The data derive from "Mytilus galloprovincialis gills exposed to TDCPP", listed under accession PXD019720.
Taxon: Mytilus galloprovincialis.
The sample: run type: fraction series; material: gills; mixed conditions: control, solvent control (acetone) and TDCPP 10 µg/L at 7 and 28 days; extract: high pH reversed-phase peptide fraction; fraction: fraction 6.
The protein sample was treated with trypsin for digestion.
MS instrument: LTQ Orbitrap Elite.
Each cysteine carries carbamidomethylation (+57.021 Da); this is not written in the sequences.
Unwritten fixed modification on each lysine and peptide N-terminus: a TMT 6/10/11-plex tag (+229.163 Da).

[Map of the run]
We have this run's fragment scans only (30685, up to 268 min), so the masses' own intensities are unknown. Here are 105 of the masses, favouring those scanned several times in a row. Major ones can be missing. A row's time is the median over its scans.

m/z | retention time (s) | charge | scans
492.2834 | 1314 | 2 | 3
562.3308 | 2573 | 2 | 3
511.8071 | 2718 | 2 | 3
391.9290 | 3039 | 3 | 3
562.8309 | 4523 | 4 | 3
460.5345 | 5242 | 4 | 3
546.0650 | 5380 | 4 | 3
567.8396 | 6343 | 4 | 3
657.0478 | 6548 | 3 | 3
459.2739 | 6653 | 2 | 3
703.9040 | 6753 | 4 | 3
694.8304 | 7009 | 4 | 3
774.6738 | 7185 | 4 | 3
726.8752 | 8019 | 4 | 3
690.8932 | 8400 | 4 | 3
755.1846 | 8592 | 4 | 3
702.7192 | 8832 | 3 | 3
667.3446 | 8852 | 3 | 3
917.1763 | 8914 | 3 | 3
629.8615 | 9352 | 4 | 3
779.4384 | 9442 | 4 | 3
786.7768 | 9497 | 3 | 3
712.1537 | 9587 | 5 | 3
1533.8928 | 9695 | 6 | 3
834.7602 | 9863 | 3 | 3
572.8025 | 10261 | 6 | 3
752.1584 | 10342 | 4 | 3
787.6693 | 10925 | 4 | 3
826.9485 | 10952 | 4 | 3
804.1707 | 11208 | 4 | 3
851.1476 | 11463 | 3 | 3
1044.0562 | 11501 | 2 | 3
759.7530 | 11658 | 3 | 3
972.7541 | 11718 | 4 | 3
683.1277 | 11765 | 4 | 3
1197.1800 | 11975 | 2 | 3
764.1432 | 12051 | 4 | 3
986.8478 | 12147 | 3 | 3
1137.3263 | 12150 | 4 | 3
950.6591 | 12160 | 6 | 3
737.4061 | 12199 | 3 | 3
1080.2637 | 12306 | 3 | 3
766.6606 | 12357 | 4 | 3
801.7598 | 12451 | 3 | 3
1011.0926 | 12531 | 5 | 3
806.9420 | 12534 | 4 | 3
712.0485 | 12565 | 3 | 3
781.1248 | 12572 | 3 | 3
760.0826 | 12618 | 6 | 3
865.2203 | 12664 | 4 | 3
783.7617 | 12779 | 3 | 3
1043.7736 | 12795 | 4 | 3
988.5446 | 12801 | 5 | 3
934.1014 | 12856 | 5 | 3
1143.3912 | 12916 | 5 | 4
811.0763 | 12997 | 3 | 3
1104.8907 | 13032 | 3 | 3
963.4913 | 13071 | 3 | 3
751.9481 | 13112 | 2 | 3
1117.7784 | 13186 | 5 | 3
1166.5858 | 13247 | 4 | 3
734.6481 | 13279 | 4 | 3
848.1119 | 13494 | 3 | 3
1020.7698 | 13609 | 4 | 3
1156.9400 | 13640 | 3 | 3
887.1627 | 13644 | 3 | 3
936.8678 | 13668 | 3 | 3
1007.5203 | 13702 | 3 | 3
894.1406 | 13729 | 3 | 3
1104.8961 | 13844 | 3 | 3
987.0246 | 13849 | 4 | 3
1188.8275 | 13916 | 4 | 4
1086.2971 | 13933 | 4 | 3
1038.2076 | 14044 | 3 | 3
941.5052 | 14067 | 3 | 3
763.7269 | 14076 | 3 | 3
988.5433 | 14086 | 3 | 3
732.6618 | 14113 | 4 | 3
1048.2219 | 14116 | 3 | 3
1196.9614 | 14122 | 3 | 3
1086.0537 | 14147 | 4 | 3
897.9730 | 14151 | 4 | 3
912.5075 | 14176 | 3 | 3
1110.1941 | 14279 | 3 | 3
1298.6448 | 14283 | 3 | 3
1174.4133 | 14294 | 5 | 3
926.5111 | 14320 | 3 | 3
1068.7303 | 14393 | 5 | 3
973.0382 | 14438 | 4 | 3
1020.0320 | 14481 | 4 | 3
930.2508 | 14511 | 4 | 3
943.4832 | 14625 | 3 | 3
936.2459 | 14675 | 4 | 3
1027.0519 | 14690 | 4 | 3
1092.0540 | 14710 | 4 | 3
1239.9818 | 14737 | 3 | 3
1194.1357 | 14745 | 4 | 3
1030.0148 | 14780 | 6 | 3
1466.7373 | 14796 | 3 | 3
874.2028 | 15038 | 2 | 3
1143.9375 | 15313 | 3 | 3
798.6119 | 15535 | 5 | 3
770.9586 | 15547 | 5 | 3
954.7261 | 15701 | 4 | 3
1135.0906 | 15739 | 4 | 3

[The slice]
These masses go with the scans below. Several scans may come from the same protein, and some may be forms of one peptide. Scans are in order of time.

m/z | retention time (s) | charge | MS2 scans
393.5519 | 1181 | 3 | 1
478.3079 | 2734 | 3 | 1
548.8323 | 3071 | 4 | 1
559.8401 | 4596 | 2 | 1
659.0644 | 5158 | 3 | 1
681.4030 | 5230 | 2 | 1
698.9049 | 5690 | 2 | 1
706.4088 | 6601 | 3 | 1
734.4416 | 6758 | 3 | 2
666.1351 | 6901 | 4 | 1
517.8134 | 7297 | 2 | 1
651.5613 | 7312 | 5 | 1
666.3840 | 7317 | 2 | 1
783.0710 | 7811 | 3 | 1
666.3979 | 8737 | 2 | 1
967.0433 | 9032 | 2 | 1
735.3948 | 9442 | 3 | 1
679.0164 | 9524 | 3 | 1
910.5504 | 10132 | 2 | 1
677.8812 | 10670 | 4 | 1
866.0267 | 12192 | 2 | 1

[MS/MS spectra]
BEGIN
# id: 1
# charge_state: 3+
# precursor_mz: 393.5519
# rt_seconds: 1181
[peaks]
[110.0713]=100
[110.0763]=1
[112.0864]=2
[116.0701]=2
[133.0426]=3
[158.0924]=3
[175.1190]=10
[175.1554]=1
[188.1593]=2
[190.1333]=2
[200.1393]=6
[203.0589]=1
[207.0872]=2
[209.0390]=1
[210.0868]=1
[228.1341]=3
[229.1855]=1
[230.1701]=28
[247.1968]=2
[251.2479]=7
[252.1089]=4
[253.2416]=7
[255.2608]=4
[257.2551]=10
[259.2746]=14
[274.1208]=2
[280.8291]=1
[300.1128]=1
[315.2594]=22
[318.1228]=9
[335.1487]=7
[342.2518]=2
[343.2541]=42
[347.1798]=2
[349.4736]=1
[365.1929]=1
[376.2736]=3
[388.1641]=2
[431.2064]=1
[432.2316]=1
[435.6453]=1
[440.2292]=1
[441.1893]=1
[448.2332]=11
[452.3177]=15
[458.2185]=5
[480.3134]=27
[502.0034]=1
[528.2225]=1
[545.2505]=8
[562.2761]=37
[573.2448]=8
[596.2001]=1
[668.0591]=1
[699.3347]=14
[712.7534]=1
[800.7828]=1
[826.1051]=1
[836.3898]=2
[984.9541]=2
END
Best match: LHHNLCR, probability 99%
Source protein: Phenylalanyl-tRNA synthetase beta chain (MGAL_10B005185, A0A8B6HDM8)
Ions assigned:
110.0713 immonium H
343.2541 b1
562.2761 y4
230.1701 cleaved tag
480.3134 b2
315.2594 a1
452.3177 a2
699.3347 y5
448.2332 y3
175.1190 y1
318.1228 y2-NH3
545.2505 y4-NH3
335.1487 y2
200.1393 int(NL-CO)
252.1089 int(HN)
158.0924 y1-NH3
133.0426 immonium C(cam)
228.1341 int(NL)
388.1641 int(NLC)
112.0864 immonium R-NH3
836.3898 y6
274.1208 int(LC)
365.1929 int(HNL)
431.2064 y3-NH3

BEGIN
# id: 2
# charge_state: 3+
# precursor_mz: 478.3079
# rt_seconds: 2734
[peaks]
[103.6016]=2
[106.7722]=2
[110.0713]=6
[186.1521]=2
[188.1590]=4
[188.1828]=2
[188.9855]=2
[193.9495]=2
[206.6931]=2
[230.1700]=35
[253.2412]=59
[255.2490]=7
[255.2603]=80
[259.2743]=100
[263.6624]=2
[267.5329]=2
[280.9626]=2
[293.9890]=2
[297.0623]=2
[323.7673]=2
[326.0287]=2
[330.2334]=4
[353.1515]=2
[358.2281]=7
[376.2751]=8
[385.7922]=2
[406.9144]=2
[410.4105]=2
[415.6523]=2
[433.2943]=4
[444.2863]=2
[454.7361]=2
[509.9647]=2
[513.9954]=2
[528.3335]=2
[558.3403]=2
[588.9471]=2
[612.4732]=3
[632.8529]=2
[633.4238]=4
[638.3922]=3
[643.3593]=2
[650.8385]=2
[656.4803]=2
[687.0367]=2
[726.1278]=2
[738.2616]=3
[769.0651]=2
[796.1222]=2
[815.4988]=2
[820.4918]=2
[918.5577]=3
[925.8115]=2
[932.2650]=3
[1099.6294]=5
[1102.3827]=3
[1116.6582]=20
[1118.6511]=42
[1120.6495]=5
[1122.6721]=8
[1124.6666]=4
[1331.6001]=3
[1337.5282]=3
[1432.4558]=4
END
Best match: QVADKGK, probability 90%
Source protein: Uncharacterized protein (MGAL_10B092394A, A0A8B6C749)
Ions assigned:
230.1700 cleaved tag
376.2751 y1
358.2281 b1
433.2943 y2
330.2334 a1
444.2863 y4-H2O++
643.3593 b4
528.3335 b3

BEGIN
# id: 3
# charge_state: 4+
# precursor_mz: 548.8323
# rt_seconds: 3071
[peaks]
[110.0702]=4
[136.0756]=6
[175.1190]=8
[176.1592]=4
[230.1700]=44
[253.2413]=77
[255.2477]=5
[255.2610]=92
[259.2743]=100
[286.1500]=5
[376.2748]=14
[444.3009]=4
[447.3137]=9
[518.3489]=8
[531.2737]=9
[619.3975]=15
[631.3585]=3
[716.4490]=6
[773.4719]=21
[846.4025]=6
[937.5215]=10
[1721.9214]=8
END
Best match: KSDASKDGPTAAK, probability 99%
Source protein: PARP-type domain-containing protein (MGAL_10B084903, A0A8B6FDX7)
Ions assigned:
230.1700 cleaved tag
773.4719 y6
619.3975 y4
376.2748 y1
447.3137 y2
518.3489 y3
716.4490 y5

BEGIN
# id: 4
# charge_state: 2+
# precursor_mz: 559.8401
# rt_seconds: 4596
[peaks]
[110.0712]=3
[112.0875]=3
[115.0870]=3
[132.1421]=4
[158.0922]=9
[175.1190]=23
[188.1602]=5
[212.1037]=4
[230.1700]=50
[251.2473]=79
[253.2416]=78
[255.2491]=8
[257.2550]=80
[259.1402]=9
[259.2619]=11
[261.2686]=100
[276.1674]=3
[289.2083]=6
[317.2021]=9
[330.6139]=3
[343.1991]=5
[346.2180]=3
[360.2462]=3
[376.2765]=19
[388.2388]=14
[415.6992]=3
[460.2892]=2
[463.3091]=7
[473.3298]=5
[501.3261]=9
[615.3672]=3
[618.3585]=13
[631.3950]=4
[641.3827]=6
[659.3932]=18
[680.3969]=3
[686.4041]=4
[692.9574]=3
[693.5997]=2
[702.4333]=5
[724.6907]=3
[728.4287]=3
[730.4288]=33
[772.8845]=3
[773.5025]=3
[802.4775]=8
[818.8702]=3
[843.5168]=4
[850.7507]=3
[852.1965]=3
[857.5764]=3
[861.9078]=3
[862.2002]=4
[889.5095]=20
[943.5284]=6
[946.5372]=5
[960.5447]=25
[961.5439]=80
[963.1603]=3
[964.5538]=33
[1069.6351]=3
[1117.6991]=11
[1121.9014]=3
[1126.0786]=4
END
Best match: SAIGTALTR, probability 99%
Source protein: Uncharacterized protein (MGAL_10B039472, A0A8B6GFF5)
Ions assigned:
230.1700 cleaved tag
730.4288 b6
175.1190 y1
659.3932 b5
388.2388 b2
618.3585 y6
317.2021 b1
501.3261 b3
158.0922 y1-NH3
259.1402 y2-NH3
802.4775 y8
641.3827 b5-H2O
289.2083 a1
473.3298 a3
702.4333 a6
631.3950 a5
843.5168 b7
112.0875 immonium R-NH3
276.1674 y2
360.2462 a2
460.2892 y4

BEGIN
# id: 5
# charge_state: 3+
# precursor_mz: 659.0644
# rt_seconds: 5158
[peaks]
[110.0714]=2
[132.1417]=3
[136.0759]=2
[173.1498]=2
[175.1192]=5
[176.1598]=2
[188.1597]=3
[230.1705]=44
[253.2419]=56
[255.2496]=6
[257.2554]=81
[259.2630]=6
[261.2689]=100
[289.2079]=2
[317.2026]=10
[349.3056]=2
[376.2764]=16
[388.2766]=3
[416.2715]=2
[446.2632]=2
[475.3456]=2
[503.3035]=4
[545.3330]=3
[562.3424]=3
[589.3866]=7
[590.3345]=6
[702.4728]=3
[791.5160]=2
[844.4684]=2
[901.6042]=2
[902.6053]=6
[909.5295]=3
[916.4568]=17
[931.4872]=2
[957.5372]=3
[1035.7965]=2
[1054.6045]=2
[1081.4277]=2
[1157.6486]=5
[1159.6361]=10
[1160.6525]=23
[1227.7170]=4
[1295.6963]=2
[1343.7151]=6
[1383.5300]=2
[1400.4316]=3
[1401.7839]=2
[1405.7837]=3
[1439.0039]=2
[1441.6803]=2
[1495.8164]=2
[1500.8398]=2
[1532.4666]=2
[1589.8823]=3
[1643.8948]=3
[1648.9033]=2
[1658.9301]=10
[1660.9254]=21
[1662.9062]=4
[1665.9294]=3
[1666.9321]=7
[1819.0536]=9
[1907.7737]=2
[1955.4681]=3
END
Best match: SVSSPNDKLNVK, probability 90%
Source protein: Uncharacterized protein (MGAL_10B092375B, A0A8B6HCQ7)
Ions assigned:
230.1705 cleaved tag
916.4568 b7
376.2764 y1
317.2026 b1
589.3866 y3
590.3345 b4
503.3035 b3
562.3424 a4
388.2766 a2
702.4728 y4
416.2715 b2
475.3456 y2
1500.8398 b10
289.2079 a1

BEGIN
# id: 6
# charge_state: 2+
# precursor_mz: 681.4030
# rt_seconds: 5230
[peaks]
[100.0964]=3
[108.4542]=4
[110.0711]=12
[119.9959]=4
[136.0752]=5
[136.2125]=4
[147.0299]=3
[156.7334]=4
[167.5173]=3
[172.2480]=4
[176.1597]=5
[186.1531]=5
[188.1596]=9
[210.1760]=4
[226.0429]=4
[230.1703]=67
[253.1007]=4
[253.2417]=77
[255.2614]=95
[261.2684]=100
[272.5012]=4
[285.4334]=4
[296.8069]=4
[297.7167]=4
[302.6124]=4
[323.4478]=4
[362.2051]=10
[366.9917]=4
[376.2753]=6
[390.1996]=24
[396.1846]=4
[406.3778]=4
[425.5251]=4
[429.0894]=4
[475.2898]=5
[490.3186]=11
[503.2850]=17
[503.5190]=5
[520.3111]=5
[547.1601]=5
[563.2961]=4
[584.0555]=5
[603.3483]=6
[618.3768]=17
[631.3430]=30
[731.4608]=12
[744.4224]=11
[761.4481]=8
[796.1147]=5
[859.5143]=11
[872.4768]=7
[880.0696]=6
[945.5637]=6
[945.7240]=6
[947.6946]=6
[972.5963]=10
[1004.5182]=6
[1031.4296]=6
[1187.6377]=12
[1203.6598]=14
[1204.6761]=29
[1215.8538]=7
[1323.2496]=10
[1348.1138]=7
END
Best match: CLQLQNK, probability 99%
Source protein: Ribosome-binding protein 1 (MGAL_10B058790, A0A8B6CZE9)
Ions assigned:
230.1703 cleaved tag
631.3430 b3
390.1996 b1
618.3768 y3
503.2850 b2
731.4608 y4
859.5143 y5
490.3186 y2
744.4224 b4
362.2051 a1
972.5963 y6
872.4768 b5
603.3483 a3
376.2753 y1
475.2898 a2

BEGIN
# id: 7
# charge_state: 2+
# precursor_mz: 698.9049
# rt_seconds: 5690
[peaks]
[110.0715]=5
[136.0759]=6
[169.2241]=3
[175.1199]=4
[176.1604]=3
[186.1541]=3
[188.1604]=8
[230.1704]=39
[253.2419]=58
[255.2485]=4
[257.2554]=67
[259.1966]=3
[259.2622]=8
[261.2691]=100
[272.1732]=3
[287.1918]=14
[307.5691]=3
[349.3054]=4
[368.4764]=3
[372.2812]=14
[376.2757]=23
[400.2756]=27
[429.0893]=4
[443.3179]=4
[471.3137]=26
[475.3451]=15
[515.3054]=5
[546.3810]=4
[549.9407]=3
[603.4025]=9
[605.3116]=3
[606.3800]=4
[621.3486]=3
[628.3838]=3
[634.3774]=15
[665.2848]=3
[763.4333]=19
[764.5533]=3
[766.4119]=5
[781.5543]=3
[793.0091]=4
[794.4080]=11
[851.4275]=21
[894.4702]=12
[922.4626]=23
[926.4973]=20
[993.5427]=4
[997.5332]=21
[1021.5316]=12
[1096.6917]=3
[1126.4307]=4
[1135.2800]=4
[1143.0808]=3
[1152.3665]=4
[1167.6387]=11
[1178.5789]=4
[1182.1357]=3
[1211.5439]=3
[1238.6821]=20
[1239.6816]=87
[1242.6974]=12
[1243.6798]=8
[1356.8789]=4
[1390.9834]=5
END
Best match: GLAYCGAVK, probability 99%
Source protein: Uncharacterized protein (MGAL_10B023592, A0A8B6C865)
Ions assigned:
230.1704 cleaved tag
400.2756 b2
471.3137 b3
376.2757 y1
922.4626 b7
851.4275 b6
997.5332 y7
926.4973 y6
763.4333 y5
634.3774 b4
475.3451 y2
287.1918 b1
372.2812 a2
894.4702 a7
1021.5316 b8
794.4080 b5
603.4025 y4
136.0759 immonium Y
766.4119 a5
546.3810 y3
443.3179 a3
606.3800 a4
993.5427 a8
259.1966 a1

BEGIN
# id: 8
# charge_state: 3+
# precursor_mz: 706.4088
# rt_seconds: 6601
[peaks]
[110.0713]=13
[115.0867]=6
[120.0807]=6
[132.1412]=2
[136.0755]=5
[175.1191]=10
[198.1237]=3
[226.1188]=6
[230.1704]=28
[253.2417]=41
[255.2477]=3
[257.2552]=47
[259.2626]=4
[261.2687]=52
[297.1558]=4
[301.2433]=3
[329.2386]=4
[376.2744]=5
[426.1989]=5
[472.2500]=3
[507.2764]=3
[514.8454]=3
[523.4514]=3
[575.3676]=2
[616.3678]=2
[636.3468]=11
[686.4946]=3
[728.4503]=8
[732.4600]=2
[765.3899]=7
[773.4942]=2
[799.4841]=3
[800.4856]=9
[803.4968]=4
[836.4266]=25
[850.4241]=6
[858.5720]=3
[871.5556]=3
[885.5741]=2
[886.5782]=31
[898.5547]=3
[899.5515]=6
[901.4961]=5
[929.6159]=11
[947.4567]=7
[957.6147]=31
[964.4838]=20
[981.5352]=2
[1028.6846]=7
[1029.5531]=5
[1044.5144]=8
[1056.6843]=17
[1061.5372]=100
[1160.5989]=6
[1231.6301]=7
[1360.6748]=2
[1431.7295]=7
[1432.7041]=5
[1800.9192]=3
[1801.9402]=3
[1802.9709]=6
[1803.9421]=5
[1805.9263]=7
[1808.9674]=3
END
Best match: VKAEAVPQAEFNSLR, probability 99%
Source protein: Ribosome-binding protein 1 (MGAL_10B058790, A0A8B6CZE9)
Ions assigned:
1061.5372 y9
957.6147 b5
886.5782 b4
230.1704 cleaved tag
836.4266 y7
964.4838 y8
1056.6843 b6
929.6159 a5
636.3468 y5
175.1191 y1
1044.5144 y9-NH3
947.4567 y8-NH3
765.3899 y6
1028.6846 a6
1431.7295 y13
120.0807 immonium F
1160.5989 y10
226.1188 int(PQ)
426.1989 int(PQAE)
297.1558 int(PQA)
329.2386 b1
301.2433 a1
198.1237 int(PQ-CO)
472.2500 y4-NH3
686.4946 b2
1360.6748 y12

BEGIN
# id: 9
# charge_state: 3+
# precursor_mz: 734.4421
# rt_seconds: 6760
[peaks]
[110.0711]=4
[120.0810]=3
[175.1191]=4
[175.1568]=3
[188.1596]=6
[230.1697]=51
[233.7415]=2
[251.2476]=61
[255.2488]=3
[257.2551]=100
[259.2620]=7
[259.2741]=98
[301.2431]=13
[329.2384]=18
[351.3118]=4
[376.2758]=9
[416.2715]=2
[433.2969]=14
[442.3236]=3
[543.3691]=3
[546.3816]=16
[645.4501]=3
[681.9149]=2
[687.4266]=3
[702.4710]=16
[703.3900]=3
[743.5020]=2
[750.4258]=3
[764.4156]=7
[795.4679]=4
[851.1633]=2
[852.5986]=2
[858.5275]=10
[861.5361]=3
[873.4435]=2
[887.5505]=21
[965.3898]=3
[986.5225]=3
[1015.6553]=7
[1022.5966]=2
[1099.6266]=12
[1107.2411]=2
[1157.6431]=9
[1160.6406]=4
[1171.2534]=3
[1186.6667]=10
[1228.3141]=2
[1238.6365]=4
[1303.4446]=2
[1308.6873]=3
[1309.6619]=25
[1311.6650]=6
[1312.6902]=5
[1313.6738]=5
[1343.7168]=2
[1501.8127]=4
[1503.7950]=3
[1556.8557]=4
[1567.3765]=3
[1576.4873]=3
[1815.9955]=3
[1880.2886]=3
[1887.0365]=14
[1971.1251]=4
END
Best match: VLTKDSPDGQGVLGK, probability 99%
Source protein: Adenylate kinase (MGAL_10B014075, A0A8B6GKD6)
Ions assigned:
230.1697 cleaved tag
887.5505 y7
329.2384 b1
546.3816 y3
702.4710 y5
433.2969 y2
301.2431 a1
1099.6266 y9
1186.6667 y10
376.2758 y1
1015.6553 b5
1556.8557 b11
750.4258 b10++
543.3691 b3
645.4501 y4
442.3236 b2
687.4266 int(LTKD)
416.2715 y2-NH3

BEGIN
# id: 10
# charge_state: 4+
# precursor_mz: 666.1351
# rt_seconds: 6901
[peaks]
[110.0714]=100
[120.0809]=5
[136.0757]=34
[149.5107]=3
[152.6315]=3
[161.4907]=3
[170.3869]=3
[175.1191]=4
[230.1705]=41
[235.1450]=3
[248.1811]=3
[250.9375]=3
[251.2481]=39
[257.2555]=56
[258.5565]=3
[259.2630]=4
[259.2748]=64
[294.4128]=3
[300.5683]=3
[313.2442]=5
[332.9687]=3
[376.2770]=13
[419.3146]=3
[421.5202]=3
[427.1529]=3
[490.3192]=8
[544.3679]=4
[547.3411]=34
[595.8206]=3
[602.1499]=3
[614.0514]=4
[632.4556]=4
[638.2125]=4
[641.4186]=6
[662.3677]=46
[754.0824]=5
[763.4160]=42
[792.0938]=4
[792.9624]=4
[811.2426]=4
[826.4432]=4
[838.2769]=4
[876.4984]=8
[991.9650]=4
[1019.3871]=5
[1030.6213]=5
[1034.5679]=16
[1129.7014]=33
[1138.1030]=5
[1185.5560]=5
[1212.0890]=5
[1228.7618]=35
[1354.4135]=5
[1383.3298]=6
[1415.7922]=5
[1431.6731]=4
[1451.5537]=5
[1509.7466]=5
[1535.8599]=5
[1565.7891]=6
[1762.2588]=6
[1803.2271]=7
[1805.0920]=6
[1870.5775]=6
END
Best match: KDQTVVVHYVGTLTN(deam)GNK, probability 99%
Source protein: peptidylprolyl isomerase (MGAL_10B058878, A0A8B6FDL4)
Ions assigned:
110.0714 immonium H
662.3677 y4
763.4160 y5
230.1705 cleaved tag
1228.7618 b7
547.3411 y3
136.0757 immonium Y
1129.7014 b6
1034.5679 y8
376.2770 y1
876.4984 y6
490.3192 y2
1030.6213 b5

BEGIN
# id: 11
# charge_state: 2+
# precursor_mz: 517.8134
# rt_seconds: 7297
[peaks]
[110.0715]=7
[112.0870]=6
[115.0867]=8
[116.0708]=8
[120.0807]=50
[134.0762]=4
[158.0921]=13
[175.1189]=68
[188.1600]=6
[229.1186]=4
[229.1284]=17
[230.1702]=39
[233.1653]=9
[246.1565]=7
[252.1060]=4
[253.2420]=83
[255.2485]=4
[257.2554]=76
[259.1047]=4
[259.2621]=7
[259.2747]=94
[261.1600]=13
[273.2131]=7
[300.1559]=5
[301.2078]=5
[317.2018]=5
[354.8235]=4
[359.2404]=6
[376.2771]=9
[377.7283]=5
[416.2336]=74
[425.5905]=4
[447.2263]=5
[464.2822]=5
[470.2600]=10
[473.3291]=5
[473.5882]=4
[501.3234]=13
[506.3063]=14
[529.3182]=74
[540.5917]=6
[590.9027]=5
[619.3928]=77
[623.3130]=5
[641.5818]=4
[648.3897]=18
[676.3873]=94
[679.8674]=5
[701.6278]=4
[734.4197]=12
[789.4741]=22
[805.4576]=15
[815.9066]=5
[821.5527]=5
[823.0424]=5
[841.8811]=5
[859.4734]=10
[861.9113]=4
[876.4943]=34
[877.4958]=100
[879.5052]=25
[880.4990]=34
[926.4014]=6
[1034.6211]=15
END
Best match: ADIFLAR, probability 90%
Source protein: Caspase 2 (MGAL_10B042331, A0A8B6BZ93)
Ions assigned:
676.3873 b4
619.3928 y5
416.2336 b2
529.3182 b3
175.1189 y1
120.0807 immonium F
230.1702 cleaved tag
789.4741 b5
648.3897 a4
229.1284 y2-NH3
1034.6211 parent
506.3063 y4
158.0921 y1-NH3
501.3234 a3
261.1600 int(IF)
734.4197 y6
233.1653 int(IF-CO)
273.2131 a1
246.1565 y2
112.0870 immonium R-NH3
359.2404 y3
301.2078 b1
229.1186 int(DI)

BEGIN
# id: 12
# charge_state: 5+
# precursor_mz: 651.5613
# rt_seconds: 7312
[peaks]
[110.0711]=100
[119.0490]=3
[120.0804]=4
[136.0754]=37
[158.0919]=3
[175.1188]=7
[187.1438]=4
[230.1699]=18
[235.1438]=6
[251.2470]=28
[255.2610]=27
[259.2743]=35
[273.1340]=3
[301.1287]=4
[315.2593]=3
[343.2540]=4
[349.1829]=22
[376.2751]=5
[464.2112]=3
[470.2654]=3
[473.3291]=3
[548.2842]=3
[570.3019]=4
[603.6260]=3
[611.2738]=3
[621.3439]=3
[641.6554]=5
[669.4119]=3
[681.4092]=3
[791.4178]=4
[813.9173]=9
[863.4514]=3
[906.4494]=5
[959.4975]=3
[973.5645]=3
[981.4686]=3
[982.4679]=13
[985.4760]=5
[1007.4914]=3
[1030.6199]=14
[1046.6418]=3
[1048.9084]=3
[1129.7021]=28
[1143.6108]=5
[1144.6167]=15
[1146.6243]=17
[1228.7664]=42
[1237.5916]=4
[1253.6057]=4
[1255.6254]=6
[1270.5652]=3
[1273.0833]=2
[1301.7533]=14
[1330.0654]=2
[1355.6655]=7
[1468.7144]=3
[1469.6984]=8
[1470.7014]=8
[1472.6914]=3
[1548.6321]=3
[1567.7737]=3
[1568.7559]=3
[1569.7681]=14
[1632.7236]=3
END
Against scan 10, this peptide measures about 592.26 Da heavier. Shared peaks include scan 10's b5, b6 and b7. Moved by the same mass: scan 10's y5 to 1355.6655 (y10 here).
Best match: KDQTVVVHYVGTLTN(deam)GNKFDSSR, probability 90%; alternatively KDQTVVVHYVGTLTNGN(deam)KFDSSR, probability 5%
The site of the modification is ambiguous.
Source protein: peptidylprolyl isomerase (MGAL_10B058878, A0A8B6FDL4)
Ions assigned (best match):
110.0711 immonium H
1228.7664 b7
136.0754 immonium Y
1129.7021 b6
349.1829 y3
230.1699 cleaved tag
1030.6199 b5
813.9173 y13++
1355.6655 y10
175.1188 y1
1143.6108 b17++
120.0804 immonium F
301.1287 int(HY)
1237.5916 y9-NH3
570.3019 y8++
273.1340 int(HY-CO)
464.2112 y4
158.0919 y1-NH3
611.2738 y5
863.4514 y14++

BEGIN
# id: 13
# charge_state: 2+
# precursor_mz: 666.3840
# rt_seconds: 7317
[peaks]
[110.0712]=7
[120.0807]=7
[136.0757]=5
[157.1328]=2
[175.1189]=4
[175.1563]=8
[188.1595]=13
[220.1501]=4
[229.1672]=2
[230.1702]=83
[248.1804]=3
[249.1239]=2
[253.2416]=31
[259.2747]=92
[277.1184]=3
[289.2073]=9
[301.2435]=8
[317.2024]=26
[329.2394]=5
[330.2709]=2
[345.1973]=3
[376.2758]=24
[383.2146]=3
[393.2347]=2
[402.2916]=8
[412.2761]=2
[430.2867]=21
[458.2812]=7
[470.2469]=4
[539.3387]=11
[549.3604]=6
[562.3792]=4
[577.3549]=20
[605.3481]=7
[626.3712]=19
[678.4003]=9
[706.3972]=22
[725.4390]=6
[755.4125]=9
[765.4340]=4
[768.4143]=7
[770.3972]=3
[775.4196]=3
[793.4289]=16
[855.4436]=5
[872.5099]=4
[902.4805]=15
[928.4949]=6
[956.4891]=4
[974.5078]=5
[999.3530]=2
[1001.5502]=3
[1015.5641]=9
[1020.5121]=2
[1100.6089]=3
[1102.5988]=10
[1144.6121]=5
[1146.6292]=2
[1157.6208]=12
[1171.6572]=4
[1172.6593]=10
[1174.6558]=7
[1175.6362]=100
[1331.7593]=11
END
Best match: SLFESYK, probability 60%; alternatively SLFEYSK, probability 15%; alternatively anything else, probability 25%
Two adjacent residues could be the other way round.
Ions assigned (best match):
230.1702 cleaved tag
317.2024 b1
376.2758 y1
706.3972 b4
430.2867 b2
577.3549 b3
626.3712 y3
793.4289 b5
902.4805 y5
539.3387 y2
1331.7593 parent
289.2073 a1
755.4125 y4
1015.5641 y6
678.4003 a4
402.2916 a2
120.0807 immonium F
928.4949 a6
549.3604 a3
136.0757 immonium Y
956.4891 b6
765.4340 a5
775.4196 b5-H2O
412.2761 b2-H2O

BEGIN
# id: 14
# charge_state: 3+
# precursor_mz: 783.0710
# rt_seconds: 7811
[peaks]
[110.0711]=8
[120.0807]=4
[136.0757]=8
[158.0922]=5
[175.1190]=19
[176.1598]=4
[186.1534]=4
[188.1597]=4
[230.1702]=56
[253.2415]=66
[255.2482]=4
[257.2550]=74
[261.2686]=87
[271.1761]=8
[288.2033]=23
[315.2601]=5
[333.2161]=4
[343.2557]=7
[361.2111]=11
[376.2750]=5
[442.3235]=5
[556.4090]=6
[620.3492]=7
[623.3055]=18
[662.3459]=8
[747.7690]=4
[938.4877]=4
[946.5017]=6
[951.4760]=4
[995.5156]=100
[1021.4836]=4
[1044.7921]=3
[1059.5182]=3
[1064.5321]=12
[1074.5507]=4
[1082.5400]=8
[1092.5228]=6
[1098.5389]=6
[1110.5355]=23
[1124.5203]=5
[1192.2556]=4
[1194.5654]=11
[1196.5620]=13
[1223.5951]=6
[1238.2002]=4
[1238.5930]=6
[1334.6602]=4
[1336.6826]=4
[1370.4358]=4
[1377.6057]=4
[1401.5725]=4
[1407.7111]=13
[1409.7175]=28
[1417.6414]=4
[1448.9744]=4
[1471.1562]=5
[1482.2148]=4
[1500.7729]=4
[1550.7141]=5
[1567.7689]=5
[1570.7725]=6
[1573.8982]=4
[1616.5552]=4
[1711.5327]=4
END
Best match: MFDKEQN(deam)GYISSAELR, probability 99%
Source protein: Sulfhydryl light chain (MGAL_10B060016, A0A8B6FY03)
Ions assigned:
995.5156 y9
230.1702 cleaved tag
1409.7175 b8
288.2033 y2
1110.5355 y10
175.1190 y1
623.3055 b3
361.2111 b1
271.1761 y2-NH3
662.3459 y6
136.0757 immonium Y
1238.5930 y11
1092.5228 y10-H2O
158.0922 y1-NH3
938.4877 y8
120.0807 immonium F
333.2161 a1

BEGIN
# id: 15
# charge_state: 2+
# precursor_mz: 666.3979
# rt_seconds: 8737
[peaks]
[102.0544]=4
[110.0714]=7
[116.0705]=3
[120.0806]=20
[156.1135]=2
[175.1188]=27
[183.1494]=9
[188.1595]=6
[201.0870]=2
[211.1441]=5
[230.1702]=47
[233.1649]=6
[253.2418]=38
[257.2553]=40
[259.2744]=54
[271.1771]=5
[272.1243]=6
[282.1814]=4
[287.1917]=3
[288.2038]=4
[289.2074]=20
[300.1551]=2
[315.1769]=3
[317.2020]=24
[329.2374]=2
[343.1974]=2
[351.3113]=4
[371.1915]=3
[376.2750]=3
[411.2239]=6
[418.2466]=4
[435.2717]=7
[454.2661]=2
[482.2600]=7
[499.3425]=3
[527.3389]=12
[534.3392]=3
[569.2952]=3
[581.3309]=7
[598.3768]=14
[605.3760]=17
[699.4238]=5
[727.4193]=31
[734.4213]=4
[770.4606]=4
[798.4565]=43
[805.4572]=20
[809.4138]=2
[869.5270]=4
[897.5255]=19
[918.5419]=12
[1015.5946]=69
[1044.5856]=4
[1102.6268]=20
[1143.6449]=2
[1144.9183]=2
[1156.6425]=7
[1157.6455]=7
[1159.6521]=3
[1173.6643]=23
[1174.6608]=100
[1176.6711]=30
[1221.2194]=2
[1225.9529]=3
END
Best match: SPIAEAVFLR, probability 99%
Source protein: Low molecular weight phosphotyrosine protein phosphatase (MGAL_10B088301, A0A8B6G4K0)
Ions assigned:
1015.5946 y9
230.1702 cleaved tag
798.4565 b6
727.4193 b5
175.1188 y1
317.2020 b1
289.2074 a1
120.0806 immonium F
805.4572 y7
897.5255 b7
605.3760 y5
598.3768 b4
918.5419 y8
527.3389 b3
183.1494 int(PI-CO)
581.3309 int(PIAEAV)
435.2717 y3
482.2600 int(PIAEA)
272.1243 int(AEA)
411.2239 int(PIAE)
699.4238 a5
271.1771 y2-NH3
211.1441 int(PI)
418.2466 y3-NH3
869.5270 a7
1044.5856 b8
102.0544 immonium E
288.2038 y2
282.1814 int(PIA)
770.4606 a6
734.4213 y6
371.1915 int(AEAV)
499.3425 a3
534.3392 y4
201.0870 int(AE)
300.1551 int(EAV)

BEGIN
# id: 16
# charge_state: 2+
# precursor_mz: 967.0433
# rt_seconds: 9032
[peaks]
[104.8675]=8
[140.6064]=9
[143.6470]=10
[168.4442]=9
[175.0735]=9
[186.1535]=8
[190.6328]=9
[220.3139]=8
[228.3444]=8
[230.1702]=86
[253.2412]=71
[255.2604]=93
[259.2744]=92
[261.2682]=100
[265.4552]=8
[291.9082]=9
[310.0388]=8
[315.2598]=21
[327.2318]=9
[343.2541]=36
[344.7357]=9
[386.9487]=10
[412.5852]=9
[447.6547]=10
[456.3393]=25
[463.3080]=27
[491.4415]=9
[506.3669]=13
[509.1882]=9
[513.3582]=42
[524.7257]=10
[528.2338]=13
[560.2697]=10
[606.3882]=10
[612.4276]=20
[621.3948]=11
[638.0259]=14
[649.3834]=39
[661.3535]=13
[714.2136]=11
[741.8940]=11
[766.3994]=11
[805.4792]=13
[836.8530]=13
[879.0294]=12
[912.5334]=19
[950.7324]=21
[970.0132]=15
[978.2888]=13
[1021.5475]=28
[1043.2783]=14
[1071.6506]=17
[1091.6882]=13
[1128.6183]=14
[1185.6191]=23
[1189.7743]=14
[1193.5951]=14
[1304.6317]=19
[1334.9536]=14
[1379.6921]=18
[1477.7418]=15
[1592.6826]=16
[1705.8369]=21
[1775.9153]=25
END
Best match: LIGVQGDSEGVWSK, probability 99%
Source protein: Ribosome-binding protein 1 (MGAL_10B058790, A0A8B6CZE9)
Ions assigned:
230.1702 cleaved tag
513.3582 b3
649.3834 y3
343.2541 b1
1021.5475 y7
463.3080 y2
456.3393 b2
1185.6191 b10
315.2598 a1
612.4276 b4
912.5334 b7
1304.6317 y10-NH3
1477.7418 y12
1193.5951 y9
1128.6183 b9
805.4792 y5
560.2697 y8-NH3++

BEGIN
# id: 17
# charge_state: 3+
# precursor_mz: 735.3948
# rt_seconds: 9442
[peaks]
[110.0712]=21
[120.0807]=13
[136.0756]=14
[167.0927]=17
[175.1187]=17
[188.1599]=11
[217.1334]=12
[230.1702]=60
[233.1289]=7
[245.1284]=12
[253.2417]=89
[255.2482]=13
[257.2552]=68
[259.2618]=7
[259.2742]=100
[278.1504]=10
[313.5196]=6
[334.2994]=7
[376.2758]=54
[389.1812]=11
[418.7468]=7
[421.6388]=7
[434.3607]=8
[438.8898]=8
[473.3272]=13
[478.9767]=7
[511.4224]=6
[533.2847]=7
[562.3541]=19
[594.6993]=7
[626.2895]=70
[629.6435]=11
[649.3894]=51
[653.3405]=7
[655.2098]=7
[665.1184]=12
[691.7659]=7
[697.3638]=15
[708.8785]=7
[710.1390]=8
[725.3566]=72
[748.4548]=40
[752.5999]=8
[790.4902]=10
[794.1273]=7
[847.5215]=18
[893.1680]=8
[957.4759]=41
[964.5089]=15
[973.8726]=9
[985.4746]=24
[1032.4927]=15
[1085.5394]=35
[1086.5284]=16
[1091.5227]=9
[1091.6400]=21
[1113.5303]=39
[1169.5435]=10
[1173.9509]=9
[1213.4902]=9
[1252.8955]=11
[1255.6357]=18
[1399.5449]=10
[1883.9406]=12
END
Best match: unidentified

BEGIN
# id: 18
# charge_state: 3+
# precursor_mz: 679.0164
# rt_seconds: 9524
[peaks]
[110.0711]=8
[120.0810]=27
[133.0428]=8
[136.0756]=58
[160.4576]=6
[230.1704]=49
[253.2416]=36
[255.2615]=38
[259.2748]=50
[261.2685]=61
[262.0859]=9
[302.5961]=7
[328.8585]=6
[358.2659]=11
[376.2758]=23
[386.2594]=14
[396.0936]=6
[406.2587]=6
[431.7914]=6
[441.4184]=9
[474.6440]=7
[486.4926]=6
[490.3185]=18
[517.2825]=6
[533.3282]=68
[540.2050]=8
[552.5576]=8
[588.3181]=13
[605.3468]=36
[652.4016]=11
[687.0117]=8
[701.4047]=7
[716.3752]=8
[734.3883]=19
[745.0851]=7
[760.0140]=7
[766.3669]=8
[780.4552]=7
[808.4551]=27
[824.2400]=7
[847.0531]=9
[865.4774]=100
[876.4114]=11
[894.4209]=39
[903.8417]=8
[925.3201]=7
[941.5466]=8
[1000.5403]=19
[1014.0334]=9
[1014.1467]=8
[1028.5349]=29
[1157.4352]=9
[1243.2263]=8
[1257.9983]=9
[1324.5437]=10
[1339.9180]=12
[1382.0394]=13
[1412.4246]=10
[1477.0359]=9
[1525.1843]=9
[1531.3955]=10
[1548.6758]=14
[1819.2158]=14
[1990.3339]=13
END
Best match: GVFFQGYLCEDNK, probability 99%
Source protein: Guanine nucleotide exchange factor VAV (MGAL_10B020369, A0A8B6GFJ4)
Ions assigned:
865.4774 b6
533.3282 b3
136.0756 immonium Y
230.1704 cleaved tag
894.4209 y5
605.3468 y3
1028.5349 b7
120.0810 immonium F
808.4551 b5
376.2758 y1
1000.5403 a7
734.3883 y4
490.3185 y2
386.2594 b2
588.3181 y3-NH3
358.2659 a2
876.4114 y5-H2O
716.3752 y4-H2O
133.0428 immonium C(cam)
780.4552 a5

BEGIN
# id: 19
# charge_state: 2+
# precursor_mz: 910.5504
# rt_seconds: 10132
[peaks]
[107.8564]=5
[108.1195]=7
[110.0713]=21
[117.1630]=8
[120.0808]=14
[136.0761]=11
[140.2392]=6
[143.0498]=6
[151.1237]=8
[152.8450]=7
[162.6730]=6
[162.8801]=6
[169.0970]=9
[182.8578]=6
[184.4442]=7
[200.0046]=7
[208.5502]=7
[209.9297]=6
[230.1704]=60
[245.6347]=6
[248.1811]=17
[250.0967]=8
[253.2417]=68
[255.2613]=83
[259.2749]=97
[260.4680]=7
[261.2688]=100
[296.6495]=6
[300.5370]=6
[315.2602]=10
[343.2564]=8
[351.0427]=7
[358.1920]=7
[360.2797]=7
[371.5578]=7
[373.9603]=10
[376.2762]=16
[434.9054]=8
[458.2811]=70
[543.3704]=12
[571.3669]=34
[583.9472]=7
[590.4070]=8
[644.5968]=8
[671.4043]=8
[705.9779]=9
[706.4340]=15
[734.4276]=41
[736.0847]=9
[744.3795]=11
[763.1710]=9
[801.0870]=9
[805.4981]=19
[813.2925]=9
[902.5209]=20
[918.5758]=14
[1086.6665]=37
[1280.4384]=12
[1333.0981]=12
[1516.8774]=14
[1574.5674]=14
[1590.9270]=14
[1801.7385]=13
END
Best match: LDIYPAISQTIK, probability 99%
Source protein: Heparan sulfate proteoglycan 2 (Perlecan) (MGAL_10B011369, A0A8B6D4G6)
Ions assigned:
458.2811 b2
230.1704 cleaved tag
734.4276 b4
1086.6665 y8
571.3669 b3
902.5209 b6
805.4981 y5
376.2762 y1
706.4340 a4
918.5758 y6
543.3704 a3
136.0761 immonium Y
315.2602 a1
590.4070 y3
343.2564 b1

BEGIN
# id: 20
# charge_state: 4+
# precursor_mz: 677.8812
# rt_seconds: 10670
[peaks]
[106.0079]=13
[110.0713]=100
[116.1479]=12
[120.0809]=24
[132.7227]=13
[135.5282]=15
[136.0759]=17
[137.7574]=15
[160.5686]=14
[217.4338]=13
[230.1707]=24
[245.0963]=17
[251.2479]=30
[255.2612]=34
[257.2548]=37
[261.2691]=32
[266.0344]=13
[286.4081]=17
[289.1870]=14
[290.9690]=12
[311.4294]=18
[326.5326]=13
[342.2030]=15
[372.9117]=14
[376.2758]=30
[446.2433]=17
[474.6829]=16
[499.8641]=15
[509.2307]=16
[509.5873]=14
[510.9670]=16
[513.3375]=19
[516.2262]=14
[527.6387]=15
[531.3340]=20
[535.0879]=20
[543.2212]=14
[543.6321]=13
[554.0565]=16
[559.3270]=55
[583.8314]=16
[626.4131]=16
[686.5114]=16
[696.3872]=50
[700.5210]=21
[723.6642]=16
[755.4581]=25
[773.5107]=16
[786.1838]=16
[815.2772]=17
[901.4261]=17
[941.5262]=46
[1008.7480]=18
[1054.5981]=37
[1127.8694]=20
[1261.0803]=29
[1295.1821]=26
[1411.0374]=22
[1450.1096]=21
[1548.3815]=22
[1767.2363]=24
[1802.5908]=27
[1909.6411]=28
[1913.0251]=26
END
Best match: ESIHILDIAAGTGFLGEELHK, probability 90%
Source protein: Methyltransferase domain-containing protein (MGAL_10B084835, A0A8B6FQH2)
Ions assigned:
110.0713 immonium H
559.3270 b3
696.3872 b4
941.5262 y6
1054.5981 y7
376.2758 y1
755.4581 y4
230.1707 cleaved tag
120.0809 immonium F
531.3340 a3
513.3375 y2
446.2433 b2
626.4131 y3
509.2307 int(EELH)
342.2030 int(ILD)

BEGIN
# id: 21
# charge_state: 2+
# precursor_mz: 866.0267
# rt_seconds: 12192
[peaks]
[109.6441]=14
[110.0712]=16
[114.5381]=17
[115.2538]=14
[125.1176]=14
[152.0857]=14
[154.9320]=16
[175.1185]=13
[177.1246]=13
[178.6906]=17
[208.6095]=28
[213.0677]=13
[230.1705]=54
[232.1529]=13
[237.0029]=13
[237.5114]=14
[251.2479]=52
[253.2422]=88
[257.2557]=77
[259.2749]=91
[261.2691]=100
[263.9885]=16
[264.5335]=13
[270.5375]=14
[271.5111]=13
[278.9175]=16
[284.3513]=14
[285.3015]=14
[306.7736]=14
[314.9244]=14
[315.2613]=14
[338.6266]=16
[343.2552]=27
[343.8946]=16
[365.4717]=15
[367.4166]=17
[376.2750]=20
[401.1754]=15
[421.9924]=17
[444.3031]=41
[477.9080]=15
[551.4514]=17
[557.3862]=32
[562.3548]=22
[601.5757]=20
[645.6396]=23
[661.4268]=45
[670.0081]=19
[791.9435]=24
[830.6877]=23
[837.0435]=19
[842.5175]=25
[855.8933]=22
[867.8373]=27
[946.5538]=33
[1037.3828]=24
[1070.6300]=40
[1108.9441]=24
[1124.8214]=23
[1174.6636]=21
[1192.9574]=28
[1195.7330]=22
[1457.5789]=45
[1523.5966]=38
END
Best match: LTLIDGIDVWK, probability 99%
Source protein: DNA-repair protein XRCC4 (MGAL_10B091545, A0A8B6EY82)
Ions assigned:
230.1705 cleaved tag
661.4268 y3
444.3031 b2
1070.6300 b8
946.5538 y6
557.3862 b3
343.2552 b1
842.5175 b6
562.3548 y2
1174.6636 y8
376.2750 y1
315.2613 a1

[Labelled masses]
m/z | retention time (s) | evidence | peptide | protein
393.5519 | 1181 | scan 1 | LHHNLCR | Phenylalanyl-tRNA synthetase beta chain (A0A8B6HDM8)
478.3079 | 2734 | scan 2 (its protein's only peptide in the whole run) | QVADKGK | Uncharacterized protein (A0A8B6C749) (rests on one peptide)
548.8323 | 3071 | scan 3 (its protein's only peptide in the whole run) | KSDASKDGPTAAK | PARP-type domain-containing protein (A0A8B6FDX7) (rests on one peptide)
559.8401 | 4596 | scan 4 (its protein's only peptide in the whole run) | SAIGTALTR | Uncharacterized protein (A0A8B6GFF5) (rests on one peptide)
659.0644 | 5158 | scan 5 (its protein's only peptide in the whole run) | SVSSPNDKLNVK | Uncharacterized protein (A0A8B6HCQ7) (rests on one peptide)
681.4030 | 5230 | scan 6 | CLQLQNK | Ribosome-binding protein 1 (A0A8B6CZE9)
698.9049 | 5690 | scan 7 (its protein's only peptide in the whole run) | GLAYCGAVK | Uncharacterized protein (A0A8B6C865) (rests on one peptide)
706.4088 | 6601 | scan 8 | VKAEAVPQAEFNSLR | Ribosome-binding protein 1 (A0A8B6CZE9)
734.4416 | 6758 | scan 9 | VLTKDSPDGQGVLGK | Adenylate kinase (A0A8B6GKD6)
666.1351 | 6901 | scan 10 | KDQTVVVHYVGTLTN(deam)GNK | peptidylprolyl isomerase (A0A8B6FDL4)
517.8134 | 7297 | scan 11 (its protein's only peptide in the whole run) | ADIFLAR | Caspase 2 (A0A8B6BZ93) (rests on one peptide)
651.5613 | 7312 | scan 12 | KDQTVVVHYVGTLTN(deam)GNKFDSSR (site uncertain) | peptidylprolyl isomerase (A0A8B6FDL4)
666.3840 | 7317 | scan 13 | SLFESYK (uncertain) | -
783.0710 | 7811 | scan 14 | MFDKEQN(deam)GYISSAELR | Sulfhydryl light chain (A0A8B6FY03)
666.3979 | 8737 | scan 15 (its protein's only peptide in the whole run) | SPIAEAVFLR | Low molecular weight phosphotyrosine protein phosphatase (A0A8B6G4K0) (rests on one peptide)
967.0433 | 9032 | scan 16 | LIGVQGDSEGVWSK | Ribosome-binding protein 1 (A0A8B6CZE9)
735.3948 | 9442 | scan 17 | no label | -
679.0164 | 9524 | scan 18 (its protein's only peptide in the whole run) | GVFFQGYLCEDNK | Guanine nucleotide exchange factor VAV (A0A8B6GFJ4) (rests on one peptide)
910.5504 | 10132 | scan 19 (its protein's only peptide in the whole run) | LDIYPAISQTIK | Heparan sulfate proteoglycan 2 (Perlecan) (A0A8B6D4G6) (rests on one peptide)
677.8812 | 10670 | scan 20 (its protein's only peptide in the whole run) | ESIHILDIAAGTGFLGEELHK | Methyltransferase domain-containing protein (A0A8B6FQH2) (rests on one peptide)
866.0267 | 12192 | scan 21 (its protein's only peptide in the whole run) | LTLIDGIDVWK | DNA-repair protein XRCC4 (A0A8B6EY82) (rests on one peptide)

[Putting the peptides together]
- Scans 6, 8 and 16: 3 peptides of Ribosome-binding protein 1 (MGAL_10B058790, A0A8B6CZE9). These scans cover residues 94-108, 149-162 and 606-612 of its 745 residues.
- Scans 10 and 12: 2 peptides of peptidylprolyl isomerase (MGAL_10B058878, A0A8B6FDL4). These scans cover residues 19-41 of its 144 residues.